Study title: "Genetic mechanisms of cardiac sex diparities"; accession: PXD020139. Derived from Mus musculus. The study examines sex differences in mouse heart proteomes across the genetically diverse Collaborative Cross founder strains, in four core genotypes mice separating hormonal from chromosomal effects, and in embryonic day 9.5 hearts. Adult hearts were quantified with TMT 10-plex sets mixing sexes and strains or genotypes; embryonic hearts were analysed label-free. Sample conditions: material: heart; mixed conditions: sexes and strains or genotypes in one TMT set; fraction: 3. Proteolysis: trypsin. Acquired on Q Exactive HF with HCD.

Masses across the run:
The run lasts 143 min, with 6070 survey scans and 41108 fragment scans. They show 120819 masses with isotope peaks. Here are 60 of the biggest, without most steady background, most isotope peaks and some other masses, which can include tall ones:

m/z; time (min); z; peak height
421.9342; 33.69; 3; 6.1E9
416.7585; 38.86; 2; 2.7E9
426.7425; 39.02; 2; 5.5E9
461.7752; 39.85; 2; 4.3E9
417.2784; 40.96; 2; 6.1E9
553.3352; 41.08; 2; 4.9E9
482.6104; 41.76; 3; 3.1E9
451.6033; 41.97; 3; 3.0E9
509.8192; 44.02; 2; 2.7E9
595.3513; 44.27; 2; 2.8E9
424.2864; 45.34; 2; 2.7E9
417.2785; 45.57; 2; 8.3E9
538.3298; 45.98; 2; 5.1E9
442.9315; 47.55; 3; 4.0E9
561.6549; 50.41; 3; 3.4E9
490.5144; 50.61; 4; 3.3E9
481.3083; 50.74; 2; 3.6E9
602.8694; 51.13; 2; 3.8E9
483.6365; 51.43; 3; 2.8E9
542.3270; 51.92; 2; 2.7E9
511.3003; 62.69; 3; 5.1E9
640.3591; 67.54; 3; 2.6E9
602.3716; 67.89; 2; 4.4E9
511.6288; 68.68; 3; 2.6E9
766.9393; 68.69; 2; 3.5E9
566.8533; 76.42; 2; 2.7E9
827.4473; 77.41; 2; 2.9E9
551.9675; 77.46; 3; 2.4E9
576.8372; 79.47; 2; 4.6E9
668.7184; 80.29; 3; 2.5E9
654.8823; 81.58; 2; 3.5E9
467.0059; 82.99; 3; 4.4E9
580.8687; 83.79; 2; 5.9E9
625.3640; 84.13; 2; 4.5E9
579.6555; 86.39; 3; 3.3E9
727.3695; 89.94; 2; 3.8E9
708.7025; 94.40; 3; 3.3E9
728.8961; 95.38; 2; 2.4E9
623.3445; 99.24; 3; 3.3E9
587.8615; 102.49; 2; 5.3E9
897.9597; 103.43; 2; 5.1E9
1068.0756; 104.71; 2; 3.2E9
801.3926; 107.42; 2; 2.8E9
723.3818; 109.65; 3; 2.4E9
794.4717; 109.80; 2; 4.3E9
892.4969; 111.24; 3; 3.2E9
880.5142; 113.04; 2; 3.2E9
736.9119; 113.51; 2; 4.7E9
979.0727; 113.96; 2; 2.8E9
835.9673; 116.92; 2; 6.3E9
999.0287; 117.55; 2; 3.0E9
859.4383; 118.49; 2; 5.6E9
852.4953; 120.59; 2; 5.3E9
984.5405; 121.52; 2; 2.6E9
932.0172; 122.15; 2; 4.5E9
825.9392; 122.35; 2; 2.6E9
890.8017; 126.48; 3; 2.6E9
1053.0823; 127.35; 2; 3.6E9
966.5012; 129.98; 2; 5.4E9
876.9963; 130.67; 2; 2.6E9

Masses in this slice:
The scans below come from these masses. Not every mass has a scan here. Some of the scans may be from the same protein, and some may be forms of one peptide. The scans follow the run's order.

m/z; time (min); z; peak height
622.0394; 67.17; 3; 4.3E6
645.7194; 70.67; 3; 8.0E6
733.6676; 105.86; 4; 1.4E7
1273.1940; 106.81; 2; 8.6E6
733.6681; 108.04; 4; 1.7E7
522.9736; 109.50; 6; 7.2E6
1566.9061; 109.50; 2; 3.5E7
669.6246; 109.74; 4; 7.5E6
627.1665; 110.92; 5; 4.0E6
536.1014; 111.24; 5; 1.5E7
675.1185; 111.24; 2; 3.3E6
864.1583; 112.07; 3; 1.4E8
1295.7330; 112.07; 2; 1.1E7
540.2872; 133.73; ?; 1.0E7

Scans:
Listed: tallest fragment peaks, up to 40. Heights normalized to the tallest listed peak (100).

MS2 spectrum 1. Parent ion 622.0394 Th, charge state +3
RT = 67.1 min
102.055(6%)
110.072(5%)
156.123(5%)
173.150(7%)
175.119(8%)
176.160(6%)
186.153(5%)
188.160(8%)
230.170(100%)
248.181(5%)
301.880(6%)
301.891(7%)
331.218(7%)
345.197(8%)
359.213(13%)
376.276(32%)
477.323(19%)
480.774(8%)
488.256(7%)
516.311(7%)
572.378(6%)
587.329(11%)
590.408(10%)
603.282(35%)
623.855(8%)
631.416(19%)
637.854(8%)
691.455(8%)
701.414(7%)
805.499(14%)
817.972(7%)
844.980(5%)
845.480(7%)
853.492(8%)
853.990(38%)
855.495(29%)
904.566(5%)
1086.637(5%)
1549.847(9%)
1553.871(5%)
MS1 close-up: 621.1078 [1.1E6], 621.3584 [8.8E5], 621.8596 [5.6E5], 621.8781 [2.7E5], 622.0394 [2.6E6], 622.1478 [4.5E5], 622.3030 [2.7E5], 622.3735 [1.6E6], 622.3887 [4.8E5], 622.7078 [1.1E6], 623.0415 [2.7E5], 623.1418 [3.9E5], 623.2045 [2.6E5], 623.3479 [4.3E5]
Sequence: (+229.16)-EEDK(+229.16)VNTLTK(+229.16)
Match confidence: 99%
Alternative assignments: n/a
Peak labels:
102.055(6%) = immonium E
110.072(5%) = ?
156.123(5%) = ?
173.150(7%) = ?
175.119(8%) = ?
176.160(6%) = ?
186.153(5%) = ?
188.160(8%) = ?
230.170(100%) = whole tag
248.181(5%) = ?
301.880(6%) = ?
301.891(7%) = ?
331.218(7%) = a1
345.197(8%) = ?
359.213(13%) = b1
376.276(32%) = y1
477.323(19%) = y2
480.774(8%) = b4^2+
488.256(7%) = b2
516.311(7%) = ?
572.378(6%) = ?
587.329(11%) = b6^2+
590.408(10%) = y3
603.282(35%) = b3
623.855(8%) = ?
631.416(19%) = y7^2+
637.854(8%) = b7^2+
691.455(8%) = y4
701.414(7%) = ?
805.499(14%) = y5
817.972(7%) = ?
844.980(5%) = ?
845.480(7%) = ?
853.492(8%) = ?
853.990(38%) = ?
855.495(29%) = ?
904.566(5%) = y6
1086.637(5%) = ?
1549.847(9%) = ?
1553.871(5%) = ?

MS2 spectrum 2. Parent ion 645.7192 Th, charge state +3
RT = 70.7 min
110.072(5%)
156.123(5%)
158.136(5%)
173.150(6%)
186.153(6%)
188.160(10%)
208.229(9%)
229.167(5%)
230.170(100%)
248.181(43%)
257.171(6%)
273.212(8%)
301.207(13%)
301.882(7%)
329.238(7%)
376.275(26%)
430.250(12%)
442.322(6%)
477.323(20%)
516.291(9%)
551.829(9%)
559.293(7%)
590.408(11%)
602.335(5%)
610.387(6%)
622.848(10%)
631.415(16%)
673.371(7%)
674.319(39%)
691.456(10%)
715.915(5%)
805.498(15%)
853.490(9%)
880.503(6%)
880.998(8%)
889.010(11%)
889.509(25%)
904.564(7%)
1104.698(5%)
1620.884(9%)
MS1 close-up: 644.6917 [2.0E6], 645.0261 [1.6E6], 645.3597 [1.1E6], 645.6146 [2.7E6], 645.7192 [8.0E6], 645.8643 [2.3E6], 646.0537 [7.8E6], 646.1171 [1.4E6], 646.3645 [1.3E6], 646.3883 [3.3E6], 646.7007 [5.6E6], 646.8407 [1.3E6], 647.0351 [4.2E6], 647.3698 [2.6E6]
Compared with scan 1, the neutral mass is about 71.04 Da heavier. Recurring here: that scan's y1, y2, y3, y4, y5, y6 and y7^2+. Moved by the same mass, divided by the ion's charge: scan 1's b1 to 430.25 (b2 here), b2 to 559.29 (b3 here), b3 to 674.32 (b4 here), b4^2+ to 516.29 (b5^2+ here), b6^2+ to 622.85 (b7^2+ here).
Sequence: (+229.16)-AEEDK(+229.16)VNTLTK(+229.16)
Match confidence: 99%
Alternative assignments: n/a
Peak labels:
110.072(5%) = ?
156.123(5%) = ?
158.136(5%) = ?
173.150(6%) = ?
186.153(6%) = ?
188.160(10%) = ?
208.229(9%) = ?
229.167(5%) = ?
230.170(100%) = whole tag
248.181(43%) = ?
257.171(6%) = ?
273.212(8%) = a1
301.207(13%) = b1
301.882(7%) = ?
329.238(7%) = ?
376.275(26%) = y1
430.250(12%) = b2
442.322(6%) = ?
477.323(20%) = y2
516.291(9%) = b5^2+
551.829(9%) = ?
559.293(7%) = b3
590.408(11%) = y3
602.335(5%) = int(EDK(+229.16))
610.387(6%) = ?
622.848(10%) = b7^2+
631.415(16%) = y7^2+
673.371(7%) = b8^2+
674.319(39%) = b4
691.456(10%) = y4
715.915(5%) = ?
805.498(15%) = y5
853.490(9%) = ?
880.503(6%) = ?
880.998(8%) = ?
889.010(11%) = ?
889.509(25%) = ?
904.564(7%) = y6
1104.698(5%) = ?
1620.884(9%) = ?

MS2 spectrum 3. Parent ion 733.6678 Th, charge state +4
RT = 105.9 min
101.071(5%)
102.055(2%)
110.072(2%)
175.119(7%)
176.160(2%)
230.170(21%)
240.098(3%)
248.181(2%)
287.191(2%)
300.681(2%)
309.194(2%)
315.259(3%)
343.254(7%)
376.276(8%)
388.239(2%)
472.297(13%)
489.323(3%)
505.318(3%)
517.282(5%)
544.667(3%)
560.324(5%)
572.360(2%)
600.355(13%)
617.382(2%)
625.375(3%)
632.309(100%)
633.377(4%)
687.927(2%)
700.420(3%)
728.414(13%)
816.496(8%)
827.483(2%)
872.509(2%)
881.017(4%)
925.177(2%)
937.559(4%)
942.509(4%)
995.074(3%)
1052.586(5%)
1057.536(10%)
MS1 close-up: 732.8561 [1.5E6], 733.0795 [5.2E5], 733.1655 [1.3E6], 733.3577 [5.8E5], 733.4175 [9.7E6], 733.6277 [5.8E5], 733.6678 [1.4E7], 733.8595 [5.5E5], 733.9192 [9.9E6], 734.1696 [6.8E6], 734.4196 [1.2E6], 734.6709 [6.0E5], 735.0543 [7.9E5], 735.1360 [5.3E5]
Sequence: (+229.16)-LEQQVDDLEGSLEQEK(+229.16)K(+229.16)VR isolated at M+1
Match confidence: 99%
Alternative assignments: n/a
Peak labels:
101.071(5%) = immonium Q
102.055(2%) = immonium E
110.072(2%) = ?
175.119(7%) = y1
176.160(2%) = ?
230.170(21%) = whole tag
240.098(3%) = ?
248.181(2%) = ?
287.191(2%) = ?
300.681(2%) = ?
309.194(2%) = ?
315.259(3%) = a1
343.254(7%) = b1
376.276(8%) = ?
388.239(2%) = ?
472.297(13%) = b2
489.323(3%) = ?
505.318(3%) = ?
517.282(5%) = ?
544.667(3%) = y10^3+
560.324(5%) = ?
572.360(2%) = a3
600.355(13%) = b3
617.382(2%) = ?
625.375(3%) = y12^3+
632.309(100%) = ?
633.377(4%) = ?
687.927(2%) = y7^2+
700.420(3%) = a4
728.414(13%) = b4
816.496(8%) = y10^2+
827.483(2%) = b5
872.509(2%) = y11-NH3^2+
881.017(4%) = y11^2+
925.177(2%) = ?
937.559(4%) = y12^2+
942.509(4%) = b6
995.074(3%) = y13^2+
1052.586(5%) = y14^2+
1057.536(10%) = b7

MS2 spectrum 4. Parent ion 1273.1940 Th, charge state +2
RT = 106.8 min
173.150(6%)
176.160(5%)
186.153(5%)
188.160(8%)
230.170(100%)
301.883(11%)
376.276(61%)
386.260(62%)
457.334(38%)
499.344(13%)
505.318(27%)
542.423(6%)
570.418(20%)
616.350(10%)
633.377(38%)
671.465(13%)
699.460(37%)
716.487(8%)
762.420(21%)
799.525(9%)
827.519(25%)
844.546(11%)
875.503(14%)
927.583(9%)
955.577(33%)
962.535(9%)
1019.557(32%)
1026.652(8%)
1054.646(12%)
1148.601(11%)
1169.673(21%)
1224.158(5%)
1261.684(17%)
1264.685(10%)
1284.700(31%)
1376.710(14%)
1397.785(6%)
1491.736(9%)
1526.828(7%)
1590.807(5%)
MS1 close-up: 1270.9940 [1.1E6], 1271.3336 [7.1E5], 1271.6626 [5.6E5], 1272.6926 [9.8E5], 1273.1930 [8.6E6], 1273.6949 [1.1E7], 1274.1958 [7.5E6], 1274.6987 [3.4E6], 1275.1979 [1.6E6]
Sequence: VK(+229.16)LEQQVDDLEGSLEQEK(+229.16)
Match confidence: 98%
Alternative assignments: n/a
Peak labels:
173.150(6%) = ?
176.160(5%) = ?
186.153(5%) = ?
188.160(8%) = ?
230.170(100%) = whole tag
301.883(11%) = ?
376.276(61%) = y1
386.260(62%) = ?
457.334(38%) = b2
499.344(13%) = ?
505.318(27%) = y2
542.423(6%) = a3
570.418(20%) = b3
616.350(10%) = y3-NH3
633.377(38%) = y3
671.465(13%) = a4
699.460(37%) = b4
716.487(8%) = ?
762.420(21%) = y4
799.525(9%) = a5
827.519(25%) = b5
844.546(11%) = ?
875.503(14%) = y5
927.583(9%) = a6
955.577(33%) = b6
962.535(9%) = y6
1019.557(32%) = y7
1026.652(8%) = a7
1054.646(12%) = b7
1148.601(11%) = y8
1169.673(21%) = b8
1224.158(5%) = ?
1261.684(17%) = y9
1264.685(10%) = prec-NH3^2+
1284.700(31%) = b9
1376.710(14%) = y10
1397.785(6%) = b10
1491.736(9%) = y11
1526.828(7%) = b11
1590.807(5%) = y12

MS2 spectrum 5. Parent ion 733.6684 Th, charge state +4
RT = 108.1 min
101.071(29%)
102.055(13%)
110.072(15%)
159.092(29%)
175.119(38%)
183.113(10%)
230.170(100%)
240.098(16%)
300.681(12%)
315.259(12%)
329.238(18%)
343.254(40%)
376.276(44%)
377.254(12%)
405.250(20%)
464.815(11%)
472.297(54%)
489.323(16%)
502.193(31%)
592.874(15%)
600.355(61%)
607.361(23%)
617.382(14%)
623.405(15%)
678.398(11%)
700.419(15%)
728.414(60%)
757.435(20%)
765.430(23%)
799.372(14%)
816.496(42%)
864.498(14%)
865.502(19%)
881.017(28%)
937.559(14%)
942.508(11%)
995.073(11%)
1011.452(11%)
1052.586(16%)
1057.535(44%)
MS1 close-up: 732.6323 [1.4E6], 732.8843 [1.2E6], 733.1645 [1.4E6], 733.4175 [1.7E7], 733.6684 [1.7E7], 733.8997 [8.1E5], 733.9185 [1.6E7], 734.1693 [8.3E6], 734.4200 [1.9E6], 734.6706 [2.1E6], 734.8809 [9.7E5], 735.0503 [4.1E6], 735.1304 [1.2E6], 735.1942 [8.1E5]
Sequence: (+229.16)-LEQQVDDLEGSLEQEK(+229.16)K(+229.16)VR isolated at M+1
Match confidence: 99%
Alternative assignments: n/a
Peak labels:
101.071(29%) = immonium Q
102.055(13%) = immonium E
110.072(15%) = ?
159.092(29%) = ?
175.119(38%) = y1
183.113(10%) = ?
230.170(100%) = whole tag
240.098(16%) = ?
300.681(12%) = ?
315.259(12%) = a1
329.238(18%) = ?
343.254(40%) = b1
376.276(44%) = ?
377.254(12%) = ?
405.250(20%) = ?
464.815(11%) = ?
472.297(54%) = b2
489.323(16%) = ?
502.193(31%) = ?
592.874(15%) = ?
600.355(61%) = b3
607.361(23%) = ?
617.382(14%) = ?
623.405(15%) = y6^2+
678.398(11%) = ?
700.419(15%) = a4
728.414(60%) = b4
757.435(20%) = ?
765.430(23%) = ?
799.372(14%) = ?
816.496(42%) = y10^2+
864.498(14%) = ?
865.502(19%) = ?
881.017(28%) = y11^2+
937.559(14%) = y12^2+
942.508(11%) = b6
995.073(11%) = y13^2+
1011.452(11%) = ?
1052.586(16%) = y14^2+
1057.535(44%) = b7

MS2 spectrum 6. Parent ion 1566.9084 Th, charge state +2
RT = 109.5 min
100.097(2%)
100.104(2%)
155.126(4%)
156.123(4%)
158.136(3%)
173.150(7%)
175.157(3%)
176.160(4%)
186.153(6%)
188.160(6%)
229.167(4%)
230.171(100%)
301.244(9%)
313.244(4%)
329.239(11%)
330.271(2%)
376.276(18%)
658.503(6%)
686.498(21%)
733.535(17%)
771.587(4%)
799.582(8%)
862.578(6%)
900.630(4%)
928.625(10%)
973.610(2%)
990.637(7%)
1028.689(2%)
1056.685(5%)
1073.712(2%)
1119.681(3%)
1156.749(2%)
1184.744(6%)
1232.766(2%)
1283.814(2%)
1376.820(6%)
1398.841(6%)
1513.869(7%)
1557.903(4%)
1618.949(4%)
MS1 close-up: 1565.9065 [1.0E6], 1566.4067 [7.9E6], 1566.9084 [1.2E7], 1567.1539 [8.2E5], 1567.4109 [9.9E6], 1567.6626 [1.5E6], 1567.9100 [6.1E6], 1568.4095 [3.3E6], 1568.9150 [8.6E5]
Sequence: (+229.16)-VK(+229.16)LEQQVDDLEGSLEQEK(+229.16)K(+229.16) isolated at M+1
Match confidence: 99%
Alternative assignments: n/a
Peak labels:
100.097(2%) = ?
100.104(2%) = ?
155.126(4%) = ?
156.123(4%) = ?
158.136(3%) = ?
173.150(7%) = ?
175.157(3%) = ?
176.160(4%) = ?
186.153(6%) = ?
188.160(6%) = ?
229.167(4%) = ?
230.171(100%) = whole tag
301.244(9%) = a1
313.244(4%) = ?
329.239(11%) = b1
330.271(2%) = ?
376.276(18%) = y1
658.503(6%) = a2
686.498(21%) = b2
733.535(17%) = y2
771.587(4%) = a3
799.582(8%) = b3
862.578(6%) = y3
900.630(4%) = a4
928.625(10%) = b4
973.610(2%) = y4-NH3
990.637(7%) = y4
1028.689(2%) = a5
1056.685(5%) = b5
1073.712(2%) = ?
1119.681(3%) = y5
1156.749(2%) = a6
1184.744(6%) = b6
1232.766(2%) = y6
1283.814(2%) = b7
1376.820(6%) = y8
1398.841(6%) = b8
1513.869(7%) = b9
1557.903(4%) = prec-NH3^2+
1618.949(4%) = y10

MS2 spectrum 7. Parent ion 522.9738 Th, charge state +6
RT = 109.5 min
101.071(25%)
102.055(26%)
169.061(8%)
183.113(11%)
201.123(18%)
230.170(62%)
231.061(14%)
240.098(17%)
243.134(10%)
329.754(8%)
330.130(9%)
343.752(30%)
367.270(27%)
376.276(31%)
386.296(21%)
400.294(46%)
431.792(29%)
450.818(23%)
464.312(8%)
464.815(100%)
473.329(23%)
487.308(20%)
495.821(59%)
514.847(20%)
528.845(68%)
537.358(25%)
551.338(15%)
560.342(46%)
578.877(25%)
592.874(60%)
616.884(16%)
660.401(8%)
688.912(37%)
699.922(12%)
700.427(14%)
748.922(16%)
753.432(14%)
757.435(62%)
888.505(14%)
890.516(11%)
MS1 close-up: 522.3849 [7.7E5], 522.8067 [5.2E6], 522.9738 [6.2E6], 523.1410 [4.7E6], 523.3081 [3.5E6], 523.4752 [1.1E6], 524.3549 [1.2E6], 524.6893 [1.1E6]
Sequence: (+229.16)-VK(+229.16)LEQQVDDLEGSLEQEK(+229.16)K(+229.16) isolated at M+1
Match confidence: 99%
Alternative assignments: n/a
Peak labels:
101.071(25%) = immonium Q
102.055(26%) = immonium E
169.061(8%) = ?
183.113(11%) = int(SL-H2O)
201.123(18%) = int(SL)
230.170(62%) = whole tag
231.061(14%) = int(DD)
240.098(17%) = ?
243.134(10%) = int(LE)
329.754(8%) = ?
330.130(9%) = int(VDD)
343.752(30%) = b2^2+
367.270(27%) = y2^2+
376.276(31%) = y1
386.296(21%) = ?
400.294(46%) = b3^2+
431.792(29%) = y3^2+
450.818(23%) = ?
464.312(8%) = ?
464.815(100%) = b4^2+
473.329(23%) = ?
487.308(20%) = y4-NH3^2+
495.821(59%) = y4^2+
514.847(20%) = ?
528.845(68%) = b5^2+
537.358(25%) = ?
551.338(15%) = y5-H2O^2+
560.342(46%) = y5^2+
578.877(25%) = ?
592.874(60%) = b6^2+
616.884(16%) = y6^2+
660.401(8%) = y7^2+
688.912(37%) = y8^2+
699.922(12%) = b8^2+
700.427(14%) = b8^2+ isotope
748.922(16%) = b9-NH3^2+
753.432(14%) = y9^2+
757.435(62%) = b9^2+
888.505(14%) = ?
890.516(11%) = ?

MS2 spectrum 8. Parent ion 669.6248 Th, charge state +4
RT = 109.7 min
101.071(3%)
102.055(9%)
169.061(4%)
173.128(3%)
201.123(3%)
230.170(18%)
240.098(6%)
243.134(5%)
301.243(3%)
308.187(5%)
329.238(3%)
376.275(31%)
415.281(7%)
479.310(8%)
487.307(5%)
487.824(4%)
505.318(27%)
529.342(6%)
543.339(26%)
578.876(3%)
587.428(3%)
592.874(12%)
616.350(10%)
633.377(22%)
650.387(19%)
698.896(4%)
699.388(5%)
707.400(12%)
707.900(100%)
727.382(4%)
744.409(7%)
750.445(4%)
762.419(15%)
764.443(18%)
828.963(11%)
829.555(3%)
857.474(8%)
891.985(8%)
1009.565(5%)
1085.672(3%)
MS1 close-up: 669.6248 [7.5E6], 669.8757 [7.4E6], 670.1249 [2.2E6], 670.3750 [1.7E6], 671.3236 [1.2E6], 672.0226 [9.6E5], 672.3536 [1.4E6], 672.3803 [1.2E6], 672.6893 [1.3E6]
Against scan 4, this peptide measures about 130.10 Da heavier. The peaks in common include scan 4's y1, y2, y3 and y4. Shifted by that mass: scan 4's b2 to 587.43 (b1 here), b4 to 829.56 (b3 here), b6 to 1085.67 (b5 here).
Sequence: (+229.16)-K(+229.16)LEQQVDDLEGSLEQEK(+229.16)
Match confidence: 99%
Alternative assignments: n/a
Peak labels:
101.071(3%) = immonium Q
102.055(9%) = immonium E
169.061(4%) = ?
173.128(3%) = int(SL-CO)
201.123(3%) = int(SL)
230.170(18%) = whole tag
240.098(6%) = ?
243.134(5%) = int(LE)
301.243(3%) = ?
308.187(5%) = y3-H2O^2+
329.238(3%) = ?
376.275(31%) = y1
415.281(7%) = b3^2+
479.310(8%) = b4^2+
487.307(5%) = y2-H2O
487.824(4%) = ?
505.318(27%) = y2
529.342(6%) = ?
543.339(26%) = b5^2+
578.876(3%) = ?
587.428(3%) = b1
592.874(12%) = b6^2+
616.350(10%) = y3-NH3
633.377(22%) = y3
650.387(19%) = b7^2+
698.896(4%) = b8-H2O^2+
699.388(5%) = b8-NH3^2+
707.400(12%) = ?
707.900(100%) = b8^2+
727.382(4%) = ?
744.409(7%) = y4-H2O
750.445(4%) = ?
762.419(15%) = y4
764.443(18%) = b9^2+
828.963(11%) = b10^2+
829.555(3%) = b3
857.474(8%) = b11^2+
891.985(8%) = b12-H2O^2+
1009.565(5%) = ?
1085.672(3%) = b5

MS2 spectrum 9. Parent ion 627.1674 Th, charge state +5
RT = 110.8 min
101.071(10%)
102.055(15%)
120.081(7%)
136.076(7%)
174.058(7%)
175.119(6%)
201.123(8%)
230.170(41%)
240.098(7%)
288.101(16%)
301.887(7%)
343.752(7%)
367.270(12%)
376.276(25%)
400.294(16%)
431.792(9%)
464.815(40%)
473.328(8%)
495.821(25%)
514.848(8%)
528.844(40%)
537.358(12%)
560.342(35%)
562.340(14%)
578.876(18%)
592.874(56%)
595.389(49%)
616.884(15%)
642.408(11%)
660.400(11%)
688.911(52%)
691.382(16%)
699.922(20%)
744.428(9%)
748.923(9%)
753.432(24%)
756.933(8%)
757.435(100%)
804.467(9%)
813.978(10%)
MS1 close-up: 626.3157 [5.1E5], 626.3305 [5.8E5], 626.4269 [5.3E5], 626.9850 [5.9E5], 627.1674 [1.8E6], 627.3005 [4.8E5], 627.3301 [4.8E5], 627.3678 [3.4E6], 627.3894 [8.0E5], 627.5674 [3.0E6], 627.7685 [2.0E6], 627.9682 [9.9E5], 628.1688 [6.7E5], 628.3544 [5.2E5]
Sequence: (+229.16)-VK(+229.16)LEQQVDDLEGSLEQEK(+229.16)K(+229.16)
Match confidence: 99%
Alternative assignments: n/a
Peak labels:
101.071(10%) = immonium Q
102.055(15%) = immonium E
120.081(7%) = ?
136.076(7%) = ?
174.058(7%) = ?
175.119(6%) = ?
201.123(8%) = int(SL)
230.170(41%) = whole tag
240.098(7%) = ?
288.101(16%) = ?
301.887(7%) = ?
343.752(7%) = b2^2+
367.270(12%) = y2^2+
376.276(25%) = y1
400.294(16%) = b3^2+
431.792(9%) = y3^2+
464.815(40%) = b4^2+
473.328(8%) = ?
495.821(25%) = y4^2+
514.848(8%) = ?
528.844(40%) = b5^2+
537.358(12%) = ?
560.342(35%) = y5^2+
562.340(14%) = ?
578.876(18%) = ?
592.874(56%) = b6^2+
595.389(49%) = ?
616.884(15%) = y6^2+
642.408(11%) = b7^2+
660.400(11%) = y7^2+
688.911(52%) = y8^2+
691.382(16%) = ?
699.922(20%) = b8^2+
744.428(9%) = y9-H2O^2+
748.923(9%) = b9-NH3^2+
753.432(24%) = y9^2+
756.933(8%) = ?
757.435(100%) = b9^2+
804.467(9%) = ?
813.978(10%) = b10^2+

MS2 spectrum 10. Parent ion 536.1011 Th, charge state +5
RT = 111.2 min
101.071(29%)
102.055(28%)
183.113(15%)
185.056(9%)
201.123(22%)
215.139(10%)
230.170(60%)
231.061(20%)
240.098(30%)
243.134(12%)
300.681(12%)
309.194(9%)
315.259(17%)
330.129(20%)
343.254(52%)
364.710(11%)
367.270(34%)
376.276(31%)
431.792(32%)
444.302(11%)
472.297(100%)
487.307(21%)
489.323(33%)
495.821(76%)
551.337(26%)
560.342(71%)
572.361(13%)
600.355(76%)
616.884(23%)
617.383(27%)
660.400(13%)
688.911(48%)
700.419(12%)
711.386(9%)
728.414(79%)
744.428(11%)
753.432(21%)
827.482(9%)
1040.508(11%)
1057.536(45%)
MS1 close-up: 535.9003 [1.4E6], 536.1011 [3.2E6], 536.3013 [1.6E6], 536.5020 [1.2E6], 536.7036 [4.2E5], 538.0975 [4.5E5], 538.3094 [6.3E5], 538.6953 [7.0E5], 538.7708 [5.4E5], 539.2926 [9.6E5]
Sequence: (+229.16)-LEQQVDDLEGSLEQEK(+229.16)K(+229.16) isolated at M+1
Match confidence: 99%
Alternative assignments: n/a
Peak labels:
101.071(29%) = immonium Q
102.055(28%) = immonium E
183.113(15%) = int(SL-H2O)
185.056(9%) = ?
201.123(22%) = int(SL)
215.139(10%) = int(LE-CO)
230.170(60%) = whole tag
231.061(20%) = int(DD)
240.098(30%) = ?
243.134(12%) = int(LE)
300.681(12%) = ?
309.194(9%) = ?
315.259(17%) = a1
330.129(20%) = int(VDD)
343.254(52%) = b1
364.710(11%) = ?
367.270(34%) = y2^2+
376.276(31%) = y1
431.792(32%) = y3^2+
444.302(11%) = a2
472.297(100%) = b2
487.307(21%) = y4-NH3^2+
489.323(33%) = ?
495.821(76%) = y4^2+
551.337(26%) = y5-H2O^2+
560.342(71%) = y5^2+
572.361(13%) = a3
600.355(76%) = b3
616.884(23%) = y6^2+
617.383(27%) = y6^2+ isotope
660.400(13%) = y7^2+
688.911(48%) = y8^2+
700.419(12%) = a4
711.386(9%) = b4-NH3
728.414(79%) = b4
744.428(11%) = y9-H2O^2+
753.432(21%) = y9^2+
827.482(9%) = b5
1040.508(11%) = b7-NH3
1057.536(45%) = b7

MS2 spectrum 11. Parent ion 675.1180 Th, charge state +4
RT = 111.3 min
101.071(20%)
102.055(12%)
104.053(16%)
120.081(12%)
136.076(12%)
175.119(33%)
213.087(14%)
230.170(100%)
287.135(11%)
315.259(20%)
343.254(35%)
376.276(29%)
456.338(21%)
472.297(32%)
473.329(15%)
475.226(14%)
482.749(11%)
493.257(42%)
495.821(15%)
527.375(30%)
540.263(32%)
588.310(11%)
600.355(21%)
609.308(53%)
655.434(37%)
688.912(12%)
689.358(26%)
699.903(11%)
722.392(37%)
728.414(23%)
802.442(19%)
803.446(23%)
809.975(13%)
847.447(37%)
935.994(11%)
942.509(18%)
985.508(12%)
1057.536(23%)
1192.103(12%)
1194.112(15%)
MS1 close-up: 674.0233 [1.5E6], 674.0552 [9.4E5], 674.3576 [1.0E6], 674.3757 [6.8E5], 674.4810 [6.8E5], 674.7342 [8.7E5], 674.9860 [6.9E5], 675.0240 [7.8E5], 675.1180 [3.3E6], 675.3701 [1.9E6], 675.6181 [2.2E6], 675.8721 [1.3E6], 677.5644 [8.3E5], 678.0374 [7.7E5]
Against scan 9, the neutral mass is about 434.36 Da lighter. Shared peaks include that scan's y1, y4^2+ and y8^2+.
Sequence: (+229.16)-LEQQVDDLEGSLEQEK(+229.16)K(+229.16) with a sodium ion in place of a proton (+21.982 Da) (unlocalised)
Match confidence: 90%
Alternative assignments: n/a
Peak labels:
101.071(20%) = immonium Q
102.055(12%) = immonium E
104.053(16%) = ?
120.081(12%) = ?
136.076(12%) = ?
175.119(33%) = ?
213.087(14%) = ?
230.170(100%) = whole tag
287.135(11%) = ?
315.259(20%) = a1
343.254(35%) = b1
376.276(29%) = y1
456.338(21%) = ?
472.297(32%) = b2
473.329(15%) = ?
475.226(14%) = ?
482.749(11%) = ?
493.257(42%) = ?
495.821(15%) = y4^2+
527.375(30%) = ?
540.263(32%) = ?
588.310(11%) = ?
600.355(21%) = b3
609.308(53%) = ?
655.434(37%) = ?
688.912(12%) = y8^2+
689.358(26%) = ?
699.903(11%) = ?
722.392(37%) = ?
728.414(23%) = b4
802.442(19%) = ?
803.446(23%) = ?
809.975(13%) = y10^2+
847.447(37%) = ?
935.994(11%) = y12^2+
942.509(18%) = b6
985.508(12%) = ?
1057.536(23%) = ?
1192.103(12%) = ?
1194.112(15%) = ?

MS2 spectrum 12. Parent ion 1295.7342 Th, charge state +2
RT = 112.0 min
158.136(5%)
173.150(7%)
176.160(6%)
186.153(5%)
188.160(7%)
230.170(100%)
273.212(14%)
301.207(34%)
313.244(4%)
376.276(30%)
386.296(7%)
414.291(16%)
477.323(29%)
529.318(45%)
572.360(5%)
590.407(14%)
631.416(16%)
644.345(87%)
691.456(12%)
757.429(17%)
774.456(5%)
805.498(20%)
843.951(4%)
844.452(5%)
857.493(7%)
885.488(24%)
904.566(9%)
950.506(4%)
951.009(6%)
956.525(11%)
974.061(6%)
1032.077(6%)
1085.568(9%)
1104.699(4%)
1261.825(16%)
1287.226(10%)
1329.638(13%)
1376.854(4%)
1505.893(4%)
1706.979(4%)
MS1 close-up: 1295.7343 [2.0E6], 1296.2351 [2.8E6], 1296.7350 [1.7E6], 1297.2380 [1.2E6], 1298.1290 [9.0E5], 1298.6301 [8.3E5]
Against scan 2, this peptide measures about 655.32 Da heavier. The peaks in common include that scan's b1, y1, y2, y3, y4, y5 and y6. Moved by the same mass, divided by the ion's charge: that scan's b2 to 1085.57 (b8 here), b4 to 1329.64 (b10 here), b5^2+ to 843.95 (b11^2+ here), b7^2+ to 950.51 (b13^2+ here).
Sequence: (+229.16)-ALDDLQAEEDK(+229.16)VNTLTK(+229.16)
Match confidence: 99%
Alternative assignments: n/a
Peak labels:
158.136(5%) = ?
173.150(7%) = ?
176.160(6%) = ?
186.153(5%) = ?
188.160(7%) = ?
230.170(100%) = whole tag
273.212(14%) = a1
301.207(34%) = b1
313.244(4%) = ?
376.276(30%) = y1
386.296(7%) = a2
414.291(16%) = b2
477.323(29%) = y2
529.318(45%) = b3
572.360(5%) = int(DK(+229.16)V)
590.407(14%) = y3
631.416(16%) = ?
644.345(87%) = b4
691.456(12%) = y4
757.429(17%) = b5
774.456(5%) = ?
805.498(20%) = y5
843.951(4%) = b11^2+
844.452(5%) = b11^2+ isotope
857.493(7%) = a6
885.488(24%) = b6
904.566(9%) = y6
950.506(4%) = b13^2+
951.009(6%) = b13^2+ isotope
956.525(11%) = b7
974.061(6%) = y13^2+
1032.077(6%) = ?
1085.568(9%) = b8
1104.699(4%) = ?
1261.825(16%) = y7
1287.226(10%) = prec-NH3^2+
1329.638(13%) = b10
1376.854(4%) = y8
1505.893(4%) = y9
1706.979(4%) = ?

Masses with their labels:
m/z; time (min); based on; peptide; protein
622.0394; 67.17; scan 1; (+229.16)-EEDK(+229.16)VNTLTK(+229.16); Myh6 (or a close relative)
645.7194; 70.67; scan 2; (+229.16)-AEEDK(+229.16)VNTLTK(+229.16); Myh6 (or a close relative)
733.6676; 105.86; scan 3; (+229.16)-LEQQVDDLEGSLEQEK(+229.16)K(+229.16)VR isolated at M+1; Myh6 (or a close relative)
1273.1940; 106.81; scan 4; VK(+229.16)LEQQVDDLEGSLEQEK(+229.16); Myh6 (or a close relative)
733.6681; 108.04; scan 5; (+229.16)-LEQQVDDLEGSLEQEK(+229.16)K(+229.16)VR isolated at M+1; Myh6 (or a close relative)
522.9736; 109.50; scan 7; (+229.16)-VK(+229.16)LEQQVDDLEGSLEQEK(+229.16)K(+229.16) isolated at M+1; Myh6 (or a close relative)
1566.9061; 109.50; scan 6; (+229.16)-VK(+229.16)LEQQVDDLEGSLEQEK(+229.16)K(+229.16) isolated at M+1; Myh6 (or a close relative)
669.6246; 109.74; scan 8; (+229.16)-K(+229.16)LEQQVDDLEGSLEQEK(+229.16); Myh6 (or a close relative)
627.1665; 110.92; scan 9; (+229.16)-VK(+229.16)LEQQVDDLEGSLEQEK(+229.16)K(+229.16); Myh6 (or a close relative)
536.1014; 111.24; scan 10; (+229.16)-LEQQVDDLEGSLEQEK(+229.16)K(+229.16) isolated at M+1; Myh6 (or a close relative)
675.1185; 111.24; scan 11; (+229.16)-LEQQVDDLEGSLEQEK(+229.16)K(+229.16) with a sodium ion in place of a proton (+21.982 Da); the site is not settled; Myh6 (or a close relative)
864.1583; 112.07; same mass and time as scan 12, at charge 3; (+229.16)-ALDDLQAEEDK(+229.16)VNTLTK(+229.16); Myh6 (or a close relative)
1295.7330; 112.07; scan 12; (+229.16)-ALDDLQAEEDK(+229.16)VNTLTK(+229.16); Myh6 (or a close relative)
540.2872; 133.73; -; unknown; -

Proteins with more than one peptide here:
- Scans 1, 2, 3, 4, 5, 6, 7, 8, 9, 10, 11 and 12: 8 peptides of Myosin-6 (Myh6, Q02566). These scans cover residues 1008-1024 and 1027-1047 of its 1938 residues. Each could also come from a close relative.